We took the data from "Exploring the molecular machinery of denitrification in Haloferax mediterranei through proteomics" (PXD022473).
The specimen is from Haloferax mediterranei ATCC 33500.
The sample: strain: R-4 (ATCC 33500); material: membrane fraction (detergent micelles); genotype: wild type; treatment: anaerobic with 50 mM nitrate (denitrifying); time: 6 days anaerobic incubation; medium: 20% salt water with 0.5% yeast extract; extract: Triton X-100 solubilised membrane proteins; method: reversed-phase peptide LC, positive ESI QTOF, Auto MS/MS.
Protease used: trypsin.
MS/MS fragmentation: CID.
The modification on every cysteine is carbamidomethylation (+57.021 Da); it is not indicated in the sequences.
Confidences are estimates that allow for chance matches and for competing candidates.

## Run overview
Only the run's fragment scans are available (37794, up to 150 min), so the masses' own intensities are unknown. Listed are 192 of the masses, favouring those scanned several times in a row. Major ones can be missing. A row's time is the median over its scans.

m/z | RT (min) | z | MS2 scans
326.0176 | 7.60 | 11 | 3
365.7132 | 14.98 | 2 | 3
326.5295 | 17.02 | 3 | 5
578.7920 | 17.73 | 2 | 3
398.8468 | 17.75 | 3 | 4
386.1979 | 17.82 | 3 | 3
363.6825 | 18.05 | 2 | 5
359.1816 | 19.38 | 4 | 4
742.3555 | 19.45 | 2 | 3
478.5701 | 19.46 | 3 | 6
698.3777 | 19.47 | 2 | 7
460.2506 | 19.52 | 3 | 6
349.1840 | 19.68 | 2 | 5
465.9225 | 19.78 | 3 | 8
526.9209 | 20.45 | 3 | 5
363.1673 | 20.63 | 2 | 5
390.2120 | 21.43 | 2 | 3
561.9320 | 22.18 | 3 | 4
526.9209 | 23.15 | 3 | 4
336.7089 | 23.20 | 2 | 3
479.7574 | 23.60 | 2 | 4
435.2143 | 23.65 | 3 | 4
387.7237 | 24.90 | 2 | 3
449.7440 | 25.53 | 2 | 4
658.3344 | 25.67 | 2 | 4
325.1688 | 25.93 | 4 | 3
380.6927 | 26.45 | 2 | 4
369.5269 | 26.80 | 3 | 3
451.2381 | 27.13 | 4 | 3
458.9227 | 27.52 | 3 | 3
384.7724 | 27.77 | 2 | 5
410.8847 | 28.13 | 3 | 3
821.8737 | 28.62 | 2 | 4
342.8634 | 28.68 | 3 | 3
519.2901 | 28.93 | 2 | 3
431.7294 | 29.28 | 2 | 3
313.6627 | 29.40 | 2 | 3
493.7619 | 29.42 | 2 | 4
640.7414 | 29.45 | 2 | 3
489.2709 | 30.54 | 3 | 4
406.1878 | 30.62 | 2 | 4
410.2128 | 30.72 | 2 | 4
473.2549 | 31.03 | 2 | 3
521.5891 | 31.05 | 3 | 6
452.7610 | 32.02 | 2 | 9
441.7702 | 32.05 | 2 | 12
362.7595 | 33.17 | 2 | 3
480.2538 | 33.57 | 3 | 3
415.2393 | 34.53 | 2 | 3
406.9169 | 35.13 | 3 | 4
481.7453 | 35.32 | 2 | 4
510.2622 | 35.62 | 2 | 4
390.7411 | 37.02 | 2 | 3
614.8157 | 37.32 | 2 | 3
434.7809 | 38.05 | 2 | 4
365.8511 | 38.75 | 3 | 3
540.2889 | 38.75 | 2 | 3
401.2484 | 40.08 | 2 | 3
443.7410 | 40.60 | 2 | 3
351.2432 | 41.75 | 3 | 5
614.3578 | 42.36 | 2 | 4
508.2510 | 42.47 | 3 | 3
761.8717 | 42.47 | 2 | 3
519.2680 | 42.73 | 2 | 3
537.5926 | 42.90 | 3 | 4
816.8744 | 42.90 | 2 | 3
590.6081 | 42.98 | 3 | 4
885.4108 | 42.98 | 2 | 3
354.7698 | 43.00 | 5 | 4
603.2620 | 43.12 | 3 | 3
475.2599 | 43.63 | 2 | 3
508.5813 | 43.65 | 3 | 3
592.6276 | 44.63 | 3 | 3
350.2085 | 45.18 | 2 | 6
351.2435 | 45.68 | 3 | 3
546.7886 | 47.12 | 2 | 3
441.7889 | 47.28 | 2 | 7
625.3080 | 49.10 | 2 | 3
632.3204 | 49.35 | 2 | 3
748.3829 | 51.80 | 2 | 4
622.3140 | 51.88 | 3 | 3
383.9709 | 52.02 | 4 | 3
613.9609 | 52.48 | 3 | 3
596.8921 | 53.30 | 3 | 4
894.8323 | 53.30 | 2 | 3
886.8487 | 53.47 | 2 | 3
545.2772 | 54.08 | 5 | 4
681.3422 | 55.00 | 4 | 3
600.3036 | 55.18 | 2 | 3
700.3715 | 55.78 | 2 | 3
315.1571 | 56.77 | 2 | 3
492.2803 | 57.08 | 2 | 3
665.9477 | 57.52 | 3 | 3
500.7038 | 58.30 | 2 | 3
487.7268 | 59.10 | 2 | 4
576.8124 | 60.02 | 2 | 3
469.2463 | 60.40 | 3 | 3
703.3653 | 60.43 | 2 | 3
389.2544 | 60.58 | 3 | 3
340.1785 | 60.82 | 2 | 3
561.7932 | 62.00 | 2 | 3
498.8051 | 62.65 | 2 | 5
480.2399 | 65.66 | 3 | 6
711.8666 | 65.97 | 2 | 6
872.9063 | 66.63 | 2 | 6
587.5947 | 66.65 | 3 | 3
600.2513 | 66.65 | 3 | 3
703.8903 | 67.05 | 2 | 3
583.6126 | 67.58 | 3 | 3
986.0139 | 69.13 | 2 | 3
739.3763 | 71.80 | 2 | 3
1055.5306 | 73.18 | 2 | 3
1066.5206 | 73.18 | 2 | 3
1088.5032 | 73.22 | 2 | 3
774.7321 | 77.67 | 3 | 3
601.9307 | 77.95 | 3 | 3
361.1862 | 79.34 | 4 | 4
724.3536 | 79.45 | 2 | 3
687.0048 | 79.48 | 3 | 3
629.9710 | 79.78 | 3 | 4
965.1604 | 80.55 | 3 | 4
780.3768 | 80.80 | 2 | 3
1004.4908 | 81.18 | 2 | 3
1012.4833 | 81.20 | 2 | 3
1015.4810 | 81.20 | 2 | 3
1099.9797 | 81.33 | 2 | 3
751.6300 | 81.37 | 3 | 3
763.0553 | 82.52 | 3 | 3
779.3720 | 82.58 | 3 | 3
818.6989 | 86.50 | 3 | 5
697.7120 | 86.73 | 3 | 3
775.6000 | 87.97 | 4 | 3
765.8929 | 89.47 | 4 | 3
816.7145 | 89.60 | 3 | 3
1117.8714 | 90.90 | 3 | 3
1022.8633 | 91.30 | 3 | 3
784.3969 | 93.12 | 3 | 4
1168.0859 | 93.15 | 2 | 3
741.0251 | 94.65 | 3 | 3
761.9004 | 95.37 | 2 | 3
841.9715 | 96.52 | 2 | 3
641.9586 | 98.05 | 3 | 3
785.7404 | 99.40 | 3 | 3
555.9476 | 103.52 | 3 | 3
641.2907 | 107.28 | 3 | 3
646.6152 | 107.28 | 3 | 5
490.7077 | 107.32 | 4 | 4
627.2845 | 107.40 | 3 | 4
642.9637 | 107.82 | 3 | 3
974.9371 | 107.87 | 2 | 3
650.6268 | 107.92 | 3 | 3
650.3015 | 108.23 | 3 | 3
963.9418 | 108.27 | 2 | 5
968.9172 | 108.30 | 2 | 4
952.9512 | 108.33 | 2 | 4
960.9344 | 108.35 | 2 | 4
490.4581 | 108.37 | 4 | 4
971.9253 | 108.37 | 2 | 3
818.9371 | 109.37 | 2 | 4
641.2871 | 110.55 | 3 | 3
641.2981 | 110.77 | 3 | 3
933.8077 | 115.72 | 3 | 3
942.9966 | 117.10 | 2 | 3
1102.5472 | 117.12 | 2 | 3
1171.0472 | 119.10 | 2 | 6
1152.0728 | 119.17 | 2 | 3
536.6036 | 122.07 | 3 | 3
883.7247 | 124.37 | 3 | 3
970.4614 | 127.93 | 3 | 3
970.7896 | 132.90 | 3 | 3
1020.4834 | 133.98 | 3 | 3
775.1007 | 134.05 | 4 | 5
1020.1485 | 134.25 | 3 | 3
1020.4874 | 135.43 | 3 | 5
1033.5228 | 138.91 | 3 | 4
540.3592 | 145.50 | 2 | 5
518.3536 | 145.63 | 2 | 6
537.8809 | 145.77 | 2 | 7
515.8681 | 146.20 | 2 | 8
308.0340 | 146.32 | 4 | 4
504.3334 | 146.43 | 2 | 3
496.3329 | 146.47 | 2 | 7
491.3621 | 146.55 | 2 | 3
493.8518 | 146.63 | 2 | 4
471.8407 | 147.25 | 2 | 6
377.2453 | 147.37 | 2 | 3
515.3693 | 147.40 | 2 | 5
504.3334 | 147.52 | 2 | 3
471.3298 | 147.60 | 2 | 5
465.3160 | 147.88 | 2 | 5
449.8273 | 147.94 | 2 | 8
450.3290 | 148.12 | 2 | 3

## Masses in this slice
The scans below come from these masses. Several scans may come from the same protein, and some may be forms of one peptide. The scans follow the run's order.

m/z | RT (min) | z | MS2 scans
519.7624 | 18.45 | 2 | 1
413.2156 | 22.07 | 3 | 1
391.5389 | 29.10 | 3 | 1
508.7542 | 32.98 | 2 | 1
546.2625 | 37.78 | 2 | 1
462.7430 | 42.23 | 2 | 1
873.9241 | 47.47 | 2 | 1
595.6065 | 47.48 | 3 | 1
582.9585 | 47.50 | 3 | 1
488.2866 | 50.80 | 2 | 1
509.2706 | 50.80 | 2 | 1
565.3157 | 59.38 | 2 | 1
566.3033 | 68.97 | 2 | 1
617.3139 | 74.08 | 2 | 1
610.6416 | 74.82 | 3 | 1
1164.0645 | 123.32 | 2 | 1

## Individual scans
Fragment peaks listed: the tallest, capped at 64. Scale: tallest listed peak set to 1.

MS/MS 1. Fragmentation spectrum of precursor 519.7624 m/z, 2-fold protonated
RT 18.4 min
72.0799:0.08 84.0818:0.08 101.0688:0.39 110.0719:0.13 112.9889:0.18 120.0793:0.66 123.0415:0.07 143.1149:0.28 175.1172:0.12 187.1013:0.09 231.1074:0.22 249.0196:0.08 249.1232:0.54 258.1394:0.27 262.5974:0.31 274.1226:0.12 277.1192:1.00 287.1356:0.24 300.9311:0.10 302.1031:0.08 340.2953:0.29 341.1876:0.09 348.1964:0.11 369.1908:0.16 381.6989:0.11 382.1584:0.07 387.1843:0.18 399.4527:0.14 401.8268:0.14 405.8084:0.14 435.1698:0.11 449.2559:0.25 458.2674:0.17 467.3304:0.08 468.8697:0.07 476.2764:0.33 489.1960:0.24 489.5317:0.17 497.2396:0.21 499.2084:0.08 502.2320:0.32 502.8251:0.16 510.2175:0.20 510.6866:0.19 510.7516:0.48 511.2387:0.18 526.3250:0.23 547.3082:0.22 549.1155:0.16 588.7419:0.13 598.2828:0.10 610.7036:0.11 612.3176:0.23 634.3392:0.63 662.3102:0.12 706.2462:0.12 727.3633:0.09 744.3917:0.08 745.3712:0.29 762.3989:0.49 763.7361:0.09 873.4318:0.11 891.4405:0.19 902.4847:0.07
Explained peaks: 476.2764 y4; 547.3082 y5; 634.3392 y6; 762.3989 y7; 381.6989 y7^2; 891.4405 y8; 277.1192 b2; 662.3102 b6; 458.2674 y4-H2O; 744.3917 y7-H2O; 745.3712 y7-NH3; 873.4318 y8-H2O; 249.1232 a2; 510.7516 prec-H2O^2; 511.2387 prec-NH3^2; 287.1356 internal-QSA; 387.1843 internal-SAVE; 72.0799 imm V; 84.0818 imm K-NH3; 120.0793 imm F
Suggested sequence: FEQSAVETK (99%)
From: Putative respiratory nitrate reductase heme subunit ORF7 (HFX_5102, I3R9M7)

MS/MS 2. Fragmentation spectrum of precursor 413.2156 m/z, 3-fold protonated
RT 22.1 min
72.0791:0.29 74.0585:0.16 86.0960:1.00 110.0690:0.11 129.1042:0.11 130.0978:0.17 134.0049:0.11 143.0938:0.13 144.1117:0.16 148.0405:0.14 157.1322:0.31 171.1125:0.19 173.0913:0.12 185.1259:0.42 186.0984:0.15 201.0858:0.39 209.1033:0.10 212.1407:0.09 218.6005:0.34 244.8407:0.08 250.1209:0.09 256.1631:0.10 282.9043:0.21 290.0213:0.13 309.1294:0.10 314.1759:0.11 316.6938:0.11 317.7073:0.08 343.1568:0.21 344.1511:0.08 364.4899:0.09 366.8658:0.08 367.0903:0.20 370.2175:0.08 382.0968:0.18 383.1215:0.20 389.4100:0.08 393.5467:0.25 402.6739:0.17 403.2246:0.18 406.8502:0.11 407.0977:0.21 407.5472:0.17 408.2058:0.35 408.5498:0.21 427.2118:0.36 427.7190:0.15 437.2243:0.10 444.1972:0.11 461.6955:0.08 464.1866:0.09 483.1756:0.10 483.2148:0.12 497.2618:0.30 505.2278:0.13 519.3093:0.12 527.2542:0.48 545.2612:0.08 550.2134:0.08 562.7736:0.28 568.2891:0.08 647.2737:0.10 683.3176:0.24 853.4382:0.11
Explained peaks: 497.2618 y4; 568.2891 y5; 683.3176 y6; 853.4382 y8; 427.2118 y8^2; 527.2542 y10^2; 562.7736 y11^2; 185.1259 b2; 256.1631 b3; 483.2148 y9-NH3^2; 157.1322 a2; 343.1568 internal-AAEA; 72.0791 imm V; 86.0960 imm L/I; 110.0690 imm H
Suggested sequence: LAAEAVDANAHR (99%)
From: Prephenate dehydrogenase (tyrA, I3R4D2)

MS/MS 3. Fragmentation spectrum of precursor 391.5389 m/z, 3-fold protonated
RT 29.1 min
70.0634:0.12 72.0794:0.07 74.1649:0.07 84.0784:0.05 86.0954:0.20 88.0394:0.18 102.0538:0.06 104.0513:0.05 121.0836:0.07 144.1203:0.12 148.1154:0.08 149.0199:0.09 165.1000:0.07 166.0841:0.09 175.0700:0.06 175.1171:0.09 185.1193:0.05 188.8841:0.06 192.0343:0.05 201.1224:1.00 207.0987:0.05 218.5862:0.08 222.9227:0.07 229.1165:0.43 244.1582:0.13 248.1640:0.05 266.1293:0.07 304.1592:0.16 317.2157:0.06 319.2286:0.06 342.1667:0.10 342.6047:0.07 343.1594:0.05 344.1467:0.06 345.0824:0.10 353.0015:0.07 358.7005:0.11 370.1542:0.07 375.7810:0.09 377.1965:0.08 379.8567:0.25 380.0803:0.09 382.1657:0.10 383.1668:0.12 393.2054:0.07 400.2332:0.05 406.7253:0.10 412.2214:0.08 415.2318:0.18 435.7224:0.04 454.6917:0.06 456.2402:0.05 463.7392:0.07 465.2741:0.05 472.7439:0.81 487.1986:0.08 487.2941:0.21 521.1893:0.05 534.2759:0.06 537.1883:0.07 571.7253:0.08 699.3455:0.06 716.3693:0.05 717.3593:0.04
Explained peaks: 175.1171 y1; 487.2941 y4; 716.3693 y6; 415.2318 y7^2; 472.7439 y8^2; 229.1165 b2; 344.1467 b3; 699.3455 y6-NH3; 463.7392 y8-H2O^2; 88.0394 a1; 201.1224 a2; 343.1594 internal-DLN; 70.0634 imm P; 86.0954 imm L/I
Suggested sequence: DLDLNDPSKR (95%)
From: Large ribosomal subunit protein uL1 (rpl1P, I3R885)

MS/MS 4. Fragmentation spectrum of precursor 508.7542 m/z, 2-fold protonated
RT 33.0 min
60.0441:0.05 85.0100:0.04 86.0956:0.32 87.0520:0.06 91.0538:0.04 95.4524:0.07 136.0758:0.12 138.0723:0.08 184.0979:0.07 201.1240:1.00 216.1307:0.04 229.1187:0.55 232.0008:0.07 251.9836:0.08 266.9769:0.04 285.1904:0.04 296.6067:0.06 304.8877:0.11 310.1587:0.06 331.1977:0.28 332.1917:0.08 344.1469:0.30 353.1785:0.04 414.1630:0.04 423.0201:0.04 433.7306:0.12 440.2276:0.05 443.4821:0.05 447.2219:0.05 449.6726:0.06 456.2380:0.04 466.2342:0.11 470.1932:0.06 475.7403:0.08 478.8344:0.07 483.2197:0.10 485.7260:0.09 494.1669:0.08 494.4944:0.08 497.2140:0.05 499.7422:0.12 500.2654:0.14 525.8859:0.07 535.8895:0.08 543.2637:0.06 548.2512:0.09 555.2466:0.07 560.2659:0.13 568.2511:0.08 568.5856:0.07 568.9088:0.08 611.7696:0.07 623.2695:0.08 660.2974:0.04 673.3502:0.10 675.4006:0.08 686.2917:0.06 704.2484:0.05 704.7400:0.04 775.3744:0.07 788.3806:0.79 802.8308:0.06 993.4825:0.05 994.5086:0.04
Compared with scan 3, the neutral mass is about 156.10 Da lighter. Shared peaks include that scan's b2 and b3. Shifted by that mass: that scan's y4 to 331.1977 (y3 here), y6 to 560.2659 (y5 here).
Explained peaks: 331.1977 y3; 560.2659 y5; 673.3502 y6; 788.3806 y7; 229.1187 b2; 344.1469 b3; 686.2917 b6; 216.1307 y2-H2O; 201.1240 a2; 499.7422 prec-H2O^2; 414.1630 internal-NDPS; 60.0441 imm S; 86.0956 imm L/I
Suggested sequence: DLDLNDPSK (90%)
From: Large ribosomal subunit protein uL1 (rpl1P, I3R885)

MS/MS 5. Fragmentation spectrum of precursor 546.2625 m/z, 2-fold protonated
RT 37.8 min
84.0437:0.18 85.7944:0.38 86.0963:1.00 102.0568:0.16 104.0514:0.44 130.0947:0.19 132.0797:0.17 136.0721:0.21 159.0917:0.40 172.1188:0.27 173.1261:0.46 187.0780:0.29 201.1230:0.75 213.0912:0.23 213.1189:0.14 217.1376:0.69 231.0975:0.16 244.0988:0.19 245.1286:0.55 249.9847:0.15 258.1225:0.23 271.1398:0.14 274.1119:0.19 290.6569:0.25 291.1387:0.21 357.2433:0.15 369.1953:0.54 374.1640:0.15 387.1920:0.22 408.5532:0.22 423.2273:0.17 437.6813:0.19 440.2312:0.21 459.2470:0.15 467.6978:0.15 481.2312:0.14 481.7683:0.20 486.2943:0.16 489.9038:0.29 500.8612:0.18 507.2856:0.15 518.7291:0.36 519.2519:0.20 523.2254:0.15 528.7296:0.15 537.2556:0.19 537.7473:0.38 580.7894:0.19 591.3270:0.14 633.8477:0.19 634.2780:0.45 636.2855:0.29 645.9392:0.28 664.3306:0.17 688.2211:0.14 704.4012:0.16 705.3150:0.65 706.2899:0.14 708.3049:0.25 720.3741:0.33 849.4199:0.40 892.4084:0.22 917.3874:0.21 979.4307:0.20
Explained peaks: 519.2519 y5; 634.2780 y6; 705.3150 y7; 201.1230 b2; 369.1953 b3-H2O; 440.2312 b4-H2O; 173.1261 a2; 537.2556 prec-H2O^2; 537.7473 prec-NH3^2; 86.0963 imm L/I; 159.0917 imm W
Suggested sequence: LSWADGTADR (99%)
From: Putative respiratory nitrate reductase heme subunit ORF7 (HFX_5102, I3R9M7)

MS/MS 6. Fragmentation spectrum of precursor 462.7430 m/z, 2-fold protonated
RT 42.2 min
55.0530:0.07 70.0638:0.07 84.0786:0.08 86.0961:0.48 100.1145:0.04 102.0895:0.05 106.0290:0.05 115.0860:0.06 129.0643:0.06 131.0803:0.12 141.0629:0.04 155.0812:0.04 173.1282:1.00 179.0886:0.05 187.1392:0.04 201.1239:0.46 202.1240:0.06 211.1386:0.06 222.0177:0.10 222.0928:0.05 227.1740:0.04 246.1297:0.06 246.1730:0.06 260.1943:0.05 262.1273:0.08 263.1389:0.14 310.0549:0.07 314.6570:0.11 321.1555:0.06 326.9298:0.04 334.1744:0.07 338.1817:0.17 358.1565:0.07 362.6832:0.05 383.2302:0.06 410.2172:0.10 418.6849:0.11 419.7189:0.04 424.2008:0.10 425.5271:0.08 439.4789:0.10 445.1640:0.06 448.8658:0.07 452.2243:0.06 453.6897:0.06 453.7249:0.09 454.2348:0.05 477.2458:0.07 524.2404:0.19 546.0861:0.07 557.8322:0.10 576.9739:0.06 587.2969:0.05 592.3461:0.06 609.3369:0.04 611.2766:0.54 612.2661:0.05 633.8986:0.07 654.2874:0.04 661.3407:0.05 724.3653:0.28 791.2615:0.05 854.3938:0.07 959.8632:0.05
Explained peaks: 338.1817 y2; 524.2404 y4; 611.2766 y5; 724.3653 y6; 362.6832 y6^2; 201.1239 b2; 587.2969 b6; 321.1555 y2-NH3; 410.2172 y7-H2O^2; 383.2302 b4-H2O; 173.1282 a2; 454.2348 prec-NH3^2; 227.1740 internal-LL; 86.0961 imm L/I
Suggested sequence: SLLSADYR (98%)
From: Sulfatase (aslA, I3R0R0)

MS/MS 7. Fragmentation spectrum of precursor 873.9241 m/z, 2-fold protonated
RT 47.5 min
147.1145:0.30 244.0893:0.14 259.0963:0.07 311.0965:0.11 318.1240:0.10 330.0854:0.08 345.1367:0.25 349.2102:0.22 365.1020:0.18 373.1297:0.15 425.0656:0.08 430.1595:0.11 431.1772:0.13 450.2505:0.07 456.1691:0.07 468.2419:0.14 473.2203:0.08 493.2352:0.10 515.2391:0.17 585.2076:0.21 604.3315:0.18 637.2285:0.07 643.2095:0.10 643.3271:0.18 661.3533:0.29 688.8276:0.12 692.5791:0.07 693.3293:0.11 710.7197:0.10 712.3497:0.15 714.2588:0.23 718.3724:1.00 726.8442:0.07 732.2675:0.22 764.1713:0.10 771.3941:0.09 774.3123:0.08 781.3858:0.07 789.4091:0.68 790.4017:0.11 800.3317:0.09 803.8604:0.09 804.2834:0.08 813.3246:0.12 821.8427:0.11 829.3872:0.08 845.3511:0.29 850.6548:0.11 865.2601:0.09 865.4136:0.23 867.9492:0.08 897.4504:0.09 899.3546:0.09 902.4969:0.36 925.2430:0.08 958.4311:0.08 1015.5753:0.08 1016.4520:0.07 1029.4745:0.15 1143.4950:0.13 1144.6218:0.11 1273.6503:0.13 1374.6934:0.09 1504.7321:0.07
Explained peaks: 147.1145 y1; 349.2102 y3; 450.2505 y4; 604.3315 y6; 661.3533 y7; 718.3724 y8; 789.4091 y9; 902.4969 y10; 1015.5753 y11; 1144.6218 y12; 1273.6503 y13; 1374.6934 y14; 244.0893 b3; 373.1297 b4; 732.2675 b7; 845.3511 b8; 958.4311 b9; 1029.4745 b10; 1143.4950 b12; 771.3941 y9-H2O; 829.3872 y17-H2O^2; 456.1691 b5-H2O; 585.2076 b6-H2O; 714.2588 b7-H2O; 865.4136 prec-NH3^2; 473.2203 internal-TEEL
Suggested sequence: ADGETEELLAGGPGTTTK (99%)
From: Putative respiratory nitrate reductase heme subunit ORF7 (HFX_5102, I3R9M7)

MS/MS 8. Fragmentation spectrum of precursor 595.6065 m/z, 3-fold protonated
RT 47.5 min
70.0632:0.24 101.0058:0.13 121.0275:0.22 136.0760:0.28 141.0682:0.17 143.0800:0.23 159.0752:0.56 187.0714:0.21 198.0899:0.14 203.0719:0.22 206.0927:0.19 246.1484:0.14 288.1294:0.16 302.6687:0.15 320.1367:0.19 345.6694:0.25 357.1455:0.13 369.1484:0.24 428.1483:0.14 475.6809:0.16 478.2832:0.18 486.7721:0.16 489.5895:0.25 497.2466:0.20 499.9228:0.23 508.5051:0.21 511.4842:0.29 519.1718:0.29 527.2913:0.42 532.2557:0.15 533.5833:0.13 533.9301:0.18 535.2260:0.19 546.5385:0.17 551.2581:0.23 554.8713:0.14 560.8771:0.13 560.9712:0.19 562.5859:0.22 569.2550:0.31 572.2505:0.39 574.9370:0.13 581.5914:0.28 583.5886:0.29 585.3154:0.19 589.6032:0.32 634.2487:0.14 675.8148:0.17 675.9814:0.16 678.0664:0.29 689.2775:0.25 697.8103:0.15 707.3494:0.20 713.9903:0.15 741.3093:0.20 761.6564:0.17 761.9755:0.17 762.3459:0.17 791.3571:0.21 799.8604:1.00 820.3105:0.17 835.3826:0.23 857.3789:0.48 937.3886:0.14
Explained peaks: no assignments
Suggested sequence: unassigned

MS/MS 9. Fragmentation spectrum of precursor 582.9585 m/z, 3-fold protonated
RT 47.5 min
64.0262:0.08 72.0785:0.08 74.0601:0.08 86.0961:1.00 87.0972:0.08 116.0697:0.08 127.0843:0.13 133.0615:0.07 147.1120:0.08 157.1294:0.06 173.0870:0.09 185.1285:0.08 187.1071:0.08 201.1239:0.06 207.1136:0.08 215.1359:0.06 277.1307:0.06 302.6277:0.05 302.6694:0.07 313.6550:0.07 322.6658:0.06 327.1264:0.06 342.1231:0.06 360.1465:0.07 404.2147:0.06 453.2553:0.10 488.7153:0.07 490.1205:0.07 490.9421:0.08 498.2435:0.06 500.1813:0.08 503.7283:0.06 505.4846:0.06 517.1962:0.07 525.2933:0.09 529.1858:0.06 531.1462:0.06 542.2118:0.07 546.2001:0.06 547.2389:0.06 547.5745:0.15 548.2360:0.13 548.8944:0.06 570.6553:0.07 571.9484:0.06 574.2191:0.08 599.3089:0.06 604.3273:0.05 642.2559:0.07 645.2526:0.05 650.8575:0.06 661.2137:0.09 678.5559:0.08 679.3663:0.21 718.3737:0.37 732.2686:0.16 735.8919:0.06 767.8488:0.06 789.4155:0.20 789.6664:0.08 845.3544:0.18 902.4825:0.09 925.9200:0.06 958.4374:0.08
The same neutral mass as scan 7, in a different charge state and at about the same time. The peaks in common include that scan's b7, b8, b9, y1, y6, y8 and y9.
Explained peaks: 147.1120 y1; 74.0601 y1^2; 604.3273 y6; 302.6694 y6^2; 718.3737 y8; 789.4155 y9; 732.2686 b7; 845.3544 b8; 958.4374 b9; 116.0697 y2-NH3^2; 322.6658 y7-NH3^2; 86.0961 imm L/I
Suggested sequence: ADGETEELLAGGPGTTTK (90%)
From: Putative respiratory nitrate reductase heme subunit ORF7 (HFX_5102, I3R9M7)

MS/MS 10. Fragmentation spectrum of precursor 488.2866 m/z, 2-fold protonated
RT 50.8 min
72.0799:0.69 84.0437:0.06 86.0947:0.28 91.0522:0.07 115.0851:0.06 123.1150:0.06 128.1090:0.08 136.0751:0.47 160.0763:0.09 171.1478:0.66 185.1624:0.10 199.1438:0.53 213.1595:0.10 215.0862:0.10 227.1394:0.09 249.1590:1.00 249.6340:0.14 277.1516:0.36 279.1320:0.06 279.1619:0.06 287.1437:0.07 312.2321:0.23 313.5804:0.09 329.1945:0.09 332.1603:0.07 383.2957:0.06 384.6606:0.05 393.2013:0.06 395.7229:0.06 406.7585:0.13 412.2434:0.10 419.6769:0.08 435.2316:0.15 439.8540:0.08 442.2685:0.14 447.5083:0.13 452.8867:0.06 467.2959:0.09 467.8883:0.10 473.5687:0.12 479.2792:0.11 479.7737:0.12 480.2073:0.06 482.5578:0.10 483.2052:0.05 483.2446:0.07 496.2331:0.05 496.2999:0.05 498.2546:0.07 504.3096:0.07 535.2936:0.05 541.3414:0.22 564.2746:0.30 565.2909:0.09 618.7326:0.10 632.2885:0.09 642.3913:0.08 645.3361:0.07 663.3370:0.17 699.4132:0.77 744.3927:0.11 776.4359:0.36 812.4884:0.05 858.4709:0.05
Explained peaks: 329.1945 y3; 442.2685 y4; 541.3414 y5; 642.3913 y6; 699.4132 y7; 812.4884 y8; 406.7585 y8^2; 277.1516 b2; 435.2316 b4; 249.1590 a2; 479.2792 prec-H2O^2; 479.7737 prec-NH3^2; 185.1624 internal-VL-CO; 213.1595 internal-VL; 72.0799 imm V; 86.0947 imm L/I; 136.0751 imm Y
Suggested sequence: YLGTVLGPR (99%)
From: Large ribosomal subunit protein uL1 (rpl1P, I3R885)

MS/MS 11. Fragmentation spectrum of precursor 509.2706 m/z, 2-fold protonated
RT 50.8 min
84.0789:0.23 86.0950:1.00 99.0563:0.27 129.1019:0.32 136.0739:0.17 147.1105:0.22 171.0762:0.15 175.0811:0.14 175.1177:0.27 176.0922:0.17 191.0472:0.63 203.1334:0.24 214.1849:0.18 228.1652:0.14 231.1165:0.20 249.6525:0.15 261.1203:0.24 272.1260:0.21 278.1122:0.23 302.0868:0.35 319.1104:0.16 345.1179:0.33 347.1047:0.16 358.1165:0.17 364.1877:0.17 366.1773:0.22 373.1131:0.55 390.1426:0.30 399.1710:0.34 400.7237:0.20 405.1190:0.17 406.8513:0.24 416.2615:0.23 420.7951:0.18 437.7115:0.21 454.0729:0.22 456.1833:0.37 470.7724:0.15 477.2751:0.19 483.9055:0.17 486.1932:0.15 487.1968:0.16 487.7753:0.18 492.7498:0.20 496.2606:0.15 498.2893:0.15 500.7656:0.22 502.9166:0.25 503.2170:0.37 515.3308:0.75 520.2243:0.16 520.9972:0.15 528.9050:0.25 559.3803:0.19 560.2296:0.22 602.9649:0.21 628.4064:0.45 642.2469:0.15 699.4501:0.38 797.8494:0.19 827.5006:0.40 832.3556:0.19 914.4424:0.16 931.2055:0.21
Explained peaks: no assignments
Suggested sequence: not identified

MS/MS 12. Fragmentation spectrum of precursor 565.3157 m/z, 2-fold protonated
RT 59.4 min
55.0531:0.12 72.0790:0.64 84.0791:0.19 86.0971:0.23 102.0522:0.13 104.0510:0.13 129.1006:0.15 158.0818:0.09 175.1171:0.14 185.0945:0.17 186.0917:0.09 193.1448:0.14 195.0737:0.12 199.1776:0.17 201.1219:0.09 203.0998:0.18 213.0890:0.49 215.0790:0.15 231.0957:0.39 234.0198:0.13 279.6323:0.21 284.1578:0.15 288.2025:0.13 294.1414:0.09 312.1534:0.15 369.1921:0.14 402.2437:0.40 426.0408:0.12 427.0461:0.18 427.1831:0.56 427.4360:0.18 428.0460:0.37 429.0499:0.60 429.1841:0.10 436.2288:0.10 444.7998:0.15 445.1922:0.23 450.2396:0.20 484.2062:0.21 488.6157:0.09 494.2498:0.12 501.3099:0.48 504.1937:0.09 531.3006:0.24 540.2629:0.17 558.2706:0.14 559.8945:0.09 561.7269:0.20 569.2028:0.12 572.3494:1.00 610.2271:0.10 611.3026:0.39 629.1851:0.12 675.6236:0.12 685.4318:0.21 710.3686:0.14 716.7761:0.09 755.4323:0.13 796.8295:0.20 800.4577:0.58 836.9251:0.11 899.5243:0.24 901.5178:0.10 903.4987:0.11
Explained peaks: 175.1171 y1; 288.2025 y2; 402.2437 y3; 501.3099 y4; 572.3494 y5; 685.4318 y6; 800.4577 y7; 899.5243 y8; 231.0957 b2; 445.1922 b4; 558.2706 b5; 213.0890 b2-H2O; 312.1534 b3-H2O; 427.1831 b4-H2O; 540.2629 b5-H2O; 611.3026 b6-H2O; 710.3686 b7-H2O; 203.0998 a2; 201.1219 internal-TV; 72.0790 imm V; 86.0971 imm L/I
Suggested sequence: ETVDLAVNLR (99%)
From: Large ribosomal subunit protein uL1 (rpl1P, I3R885)

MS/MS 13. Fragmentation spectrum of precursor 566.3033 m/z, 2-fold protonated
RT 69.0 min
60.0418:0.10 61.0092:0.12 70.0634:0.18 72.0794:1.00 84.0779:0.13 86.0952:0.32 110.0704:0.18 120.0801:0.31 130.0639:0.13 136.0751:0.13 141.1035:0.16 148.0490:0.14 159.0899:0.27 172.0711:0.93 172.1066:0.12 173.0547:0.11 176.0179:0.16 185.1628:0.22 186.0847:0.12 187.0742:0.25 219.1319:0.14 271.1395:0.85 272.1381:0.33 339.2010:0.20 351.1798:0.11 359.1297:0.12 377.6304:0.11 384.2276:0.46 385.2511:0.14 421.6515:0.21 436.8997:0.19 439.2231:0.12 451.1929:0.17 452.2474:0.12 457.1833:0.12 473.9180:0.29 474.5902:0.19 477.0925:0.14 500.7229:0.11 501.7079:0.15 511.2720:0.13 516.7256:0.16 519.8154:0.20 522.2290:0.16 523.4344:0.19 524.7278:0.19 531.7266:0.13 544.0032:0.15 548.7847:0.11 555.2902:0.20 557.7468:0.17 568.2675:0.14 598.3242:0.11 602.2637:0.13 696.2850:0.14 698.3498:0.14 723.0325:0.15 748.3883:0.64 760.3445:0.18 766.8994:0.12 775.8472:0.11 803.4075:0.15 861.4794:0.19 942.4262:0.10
Explained peaks: 748.3883 y6; 861.4794 y7; 172.0711 b2; 271.1395 b3; 384.2276 b4; 70.0634 imm P; 72.0794 imm V; 86.0952 imm L/I; 120.0801 imm F
Suggested sequence: GNVIPDFIEK (90%)
From: NAD-dependent epimerase/dehydratase family protein (galE, I3R3T7)

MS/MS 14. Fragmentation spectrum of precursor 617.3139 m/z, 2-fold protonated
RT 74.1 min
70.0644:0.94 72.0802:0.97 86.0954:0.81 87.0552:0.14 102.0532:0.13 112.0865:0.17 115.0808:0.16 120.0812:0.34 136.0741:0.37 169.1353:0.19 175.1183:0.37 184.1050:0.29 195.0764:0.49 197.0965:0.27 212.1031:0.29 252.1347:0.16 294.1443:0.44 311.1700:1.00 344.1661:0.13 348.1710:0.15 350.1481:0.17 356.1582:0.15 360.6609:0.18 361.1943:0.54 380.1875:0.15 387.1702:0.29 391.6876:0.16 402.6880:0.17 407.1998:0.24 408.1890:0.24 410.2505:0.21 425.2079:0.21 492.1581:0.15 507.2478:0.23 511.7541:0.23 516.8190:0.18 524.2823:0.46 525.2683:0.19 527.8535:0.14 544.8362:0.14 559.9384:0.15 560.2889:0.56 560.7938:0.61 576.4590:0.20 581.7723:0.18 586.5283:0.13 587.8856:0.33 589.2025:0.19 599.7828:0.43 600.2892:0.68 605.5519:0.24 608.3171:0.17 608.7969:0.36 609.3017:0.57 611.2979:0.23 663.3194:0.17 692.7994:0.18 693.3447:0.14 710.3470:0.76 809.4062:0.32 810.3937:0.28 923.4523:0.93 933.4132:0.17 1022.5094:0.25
Explained peaks: 175.1183 y1; 361.1943 y2; 710.3470 y4; 809.4062 y5; 923.4523 y6; 1022.5094 y7; 511.7541 y7^2; 560.2889 y8^2; 212.1031 b2; 311.1700 b3; 425.2079 b4; 524.2823 b5; 344.1661 y2-NH3; 195.0764 b2-NH3; 294.1443 b3-NH3; 407.1998 b4-H2O; 408.1890 b4-NH3; 507.2478 b5-NH3; 693.3447 b6-NH3; 87.0552 a1; 184.1050 a2; 608.3171 prec-H2O^2; 608.7969 prec-NH3^2; 350.1481 internal-WY; 70.0644 imm P; 72.0802 imm V; 112.0865 imm R-NH3; 136.0741 imm Y; 560.7938 y8^2+i
Suggested sequence: NPVNVWYWR (99%)
From: Putative respiratory nitrate reductase heme subunit ORF7 (HFX_5102, I3R9M7)

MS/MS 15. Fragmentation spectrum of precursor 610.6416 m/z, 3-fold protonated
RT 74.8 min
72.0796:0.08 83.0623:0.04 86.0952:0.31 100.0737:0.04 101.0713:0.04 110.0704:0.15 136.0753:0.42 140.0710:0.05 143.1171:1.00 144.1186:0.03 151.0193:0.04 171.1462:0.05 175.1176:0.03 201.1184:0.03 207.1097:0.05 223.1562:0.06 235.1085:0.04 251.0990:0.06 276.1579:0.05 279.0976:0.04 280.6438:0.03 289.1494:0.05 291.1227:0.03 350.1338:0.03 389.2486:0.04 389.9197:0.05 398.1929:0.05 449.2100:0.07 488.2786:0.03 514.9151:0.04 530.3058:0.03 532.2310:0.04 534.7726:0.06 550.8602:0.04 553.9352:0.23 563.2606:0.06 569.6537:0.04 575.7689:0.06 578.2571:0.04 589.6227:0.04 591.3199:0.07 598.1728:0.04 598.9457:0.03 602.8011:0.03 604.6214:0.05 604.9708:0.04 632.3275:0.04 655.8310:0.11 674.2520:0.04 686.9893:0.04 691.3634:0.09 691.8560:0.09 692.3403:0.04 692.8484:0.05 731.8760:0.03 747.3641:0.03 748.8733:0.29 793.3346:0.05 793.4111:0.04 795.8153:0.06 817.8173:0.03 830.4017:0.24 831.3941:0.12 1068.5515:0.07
Explained peaks: 175.1176 y1; 389.2486 y3; 632.3275 y5; 747.3641 y6; 1068.5515 y9; 534.7726 y9^2; 591.3199 y10^2; 655.8310 y11^2; 691.3634 y12^2; 748.8733 y13^2; 830.4017 y14^2; 553.9352 y14^3; 449.2100 b4; 143.1171 a2; 604.9708 prec-NH3^3; 279.0976 internal-YD; 350.1338 internal-YDA; 86.0952 imm L/I; 101.0713 imm Q; 110.0704 imm H; 136.0753 imm Y; 144.1186 a2+i
Suggested sequence: GLYDAEIAHIDDQLTR (99%)
From: Sulfatase (aslA, I3R0R0)

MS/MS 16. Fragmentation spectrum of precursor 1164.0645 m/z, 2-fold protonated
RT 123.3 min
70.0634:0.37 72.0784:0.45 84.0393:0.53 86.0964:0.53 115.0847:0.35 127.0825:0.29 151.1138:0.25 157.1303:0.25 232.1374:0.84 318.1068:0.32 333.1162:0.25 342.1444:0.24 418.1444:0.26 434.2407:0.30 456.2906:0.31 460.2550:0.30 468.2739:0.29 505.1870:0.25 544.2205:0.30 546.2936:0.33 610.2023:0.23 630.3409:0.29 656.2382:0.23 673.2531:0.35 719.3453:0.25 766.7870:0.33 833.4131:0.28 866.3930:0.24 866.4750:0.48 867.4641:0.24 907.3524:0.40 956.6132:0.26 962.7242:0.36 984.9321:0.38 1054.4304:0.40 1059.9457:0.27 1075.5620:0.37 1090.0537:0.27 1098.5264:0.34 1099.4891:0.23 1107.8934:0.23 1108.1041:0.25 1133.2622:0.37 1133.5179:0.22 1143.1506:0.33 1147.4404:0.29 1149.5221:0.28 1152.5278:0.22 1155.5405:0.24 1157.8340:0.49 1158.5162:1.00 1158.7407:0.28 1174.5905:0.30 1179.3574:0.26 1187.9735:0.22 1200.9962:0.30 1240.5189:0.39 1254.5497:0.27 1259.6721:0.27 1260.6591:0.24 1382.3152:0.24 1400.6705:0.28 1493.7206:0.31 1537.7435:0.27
Explained peaks: 232.1374 y2; 460.2550 y4; 719.3453 y6; 1174.5905 y11; 544.2205 b5; 907.3524 b8; 1054.4304 b9; 833.4131 y15-NH3^2; 1155.5405 prec-NH3^2; 72.0784 imm V; 86.0964 imm L/I
Suggested sequence: DLADETDFFVAEAALMQDIGR (90%)
From: Large ribosomal subunit protein uL1 (rpl1P, I3R885)

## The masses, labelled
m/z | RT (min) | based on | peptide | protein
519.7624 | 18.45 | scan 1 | FEQSAVETK | HFX_5102
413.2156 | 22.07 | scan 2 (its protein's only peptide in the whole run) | LAAEAVDANAHR | tyrA (rests on one peptide)
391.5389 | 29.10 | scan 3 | DLDLNDPSKR | rpl1P
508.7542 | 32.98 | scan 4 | DLDLNDPSK | rpl1P
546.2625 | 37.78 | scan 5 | LSWADGTADR | HFX_5102
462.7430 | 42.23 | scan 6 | SLLSADYR | aslA
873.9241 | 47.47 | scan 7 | ADGETEELLAGGPGTTTK | HFX_5102
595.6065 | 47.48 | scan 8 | not assigned | -
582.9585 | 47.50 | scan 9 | ADGETEELLAGGPGTTTK | HFX_5102
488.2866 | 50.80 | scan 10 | YLGTVLGPR | rpl1P
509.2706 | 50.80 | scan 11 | not assigned | -
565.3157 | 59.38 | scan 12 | ETVDLAVNLR | rpl1P
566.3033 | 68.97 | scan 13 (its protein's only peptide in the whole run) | GNVIPDFIEK | galE (rests on one peptide)
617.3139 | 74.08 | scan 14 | NPVNVWYWR | HFX_5102
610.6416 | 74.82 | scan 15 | GLYDAEIAHIDDQLTR | aslA
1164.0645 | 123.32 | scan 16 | DLADETDFFVAEAALMQDIGR | rpl1P

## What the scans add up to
- Scans 1, 5, 7, 9 and 14: 4 peptides of Putative respiratory nitrate reductase heme subunit ORF7 (HFX_5102, I3R9M7). These scans cover residues 101-110 and 143-178 of its 276 residues.
- Scans 3, 4, 10, 12 and 16: 5 peptides of Large ribosomal subunit protein uL1 (rpl1P, I3R885). These scans cover residues 23-42 and 96-125 of its 212 residues.
- Scans 6 and 15: 2 peptides of Sulfatase (aslA, I3R0R0). These scans cover residues 248-263 and 361-368 of its 512 residues.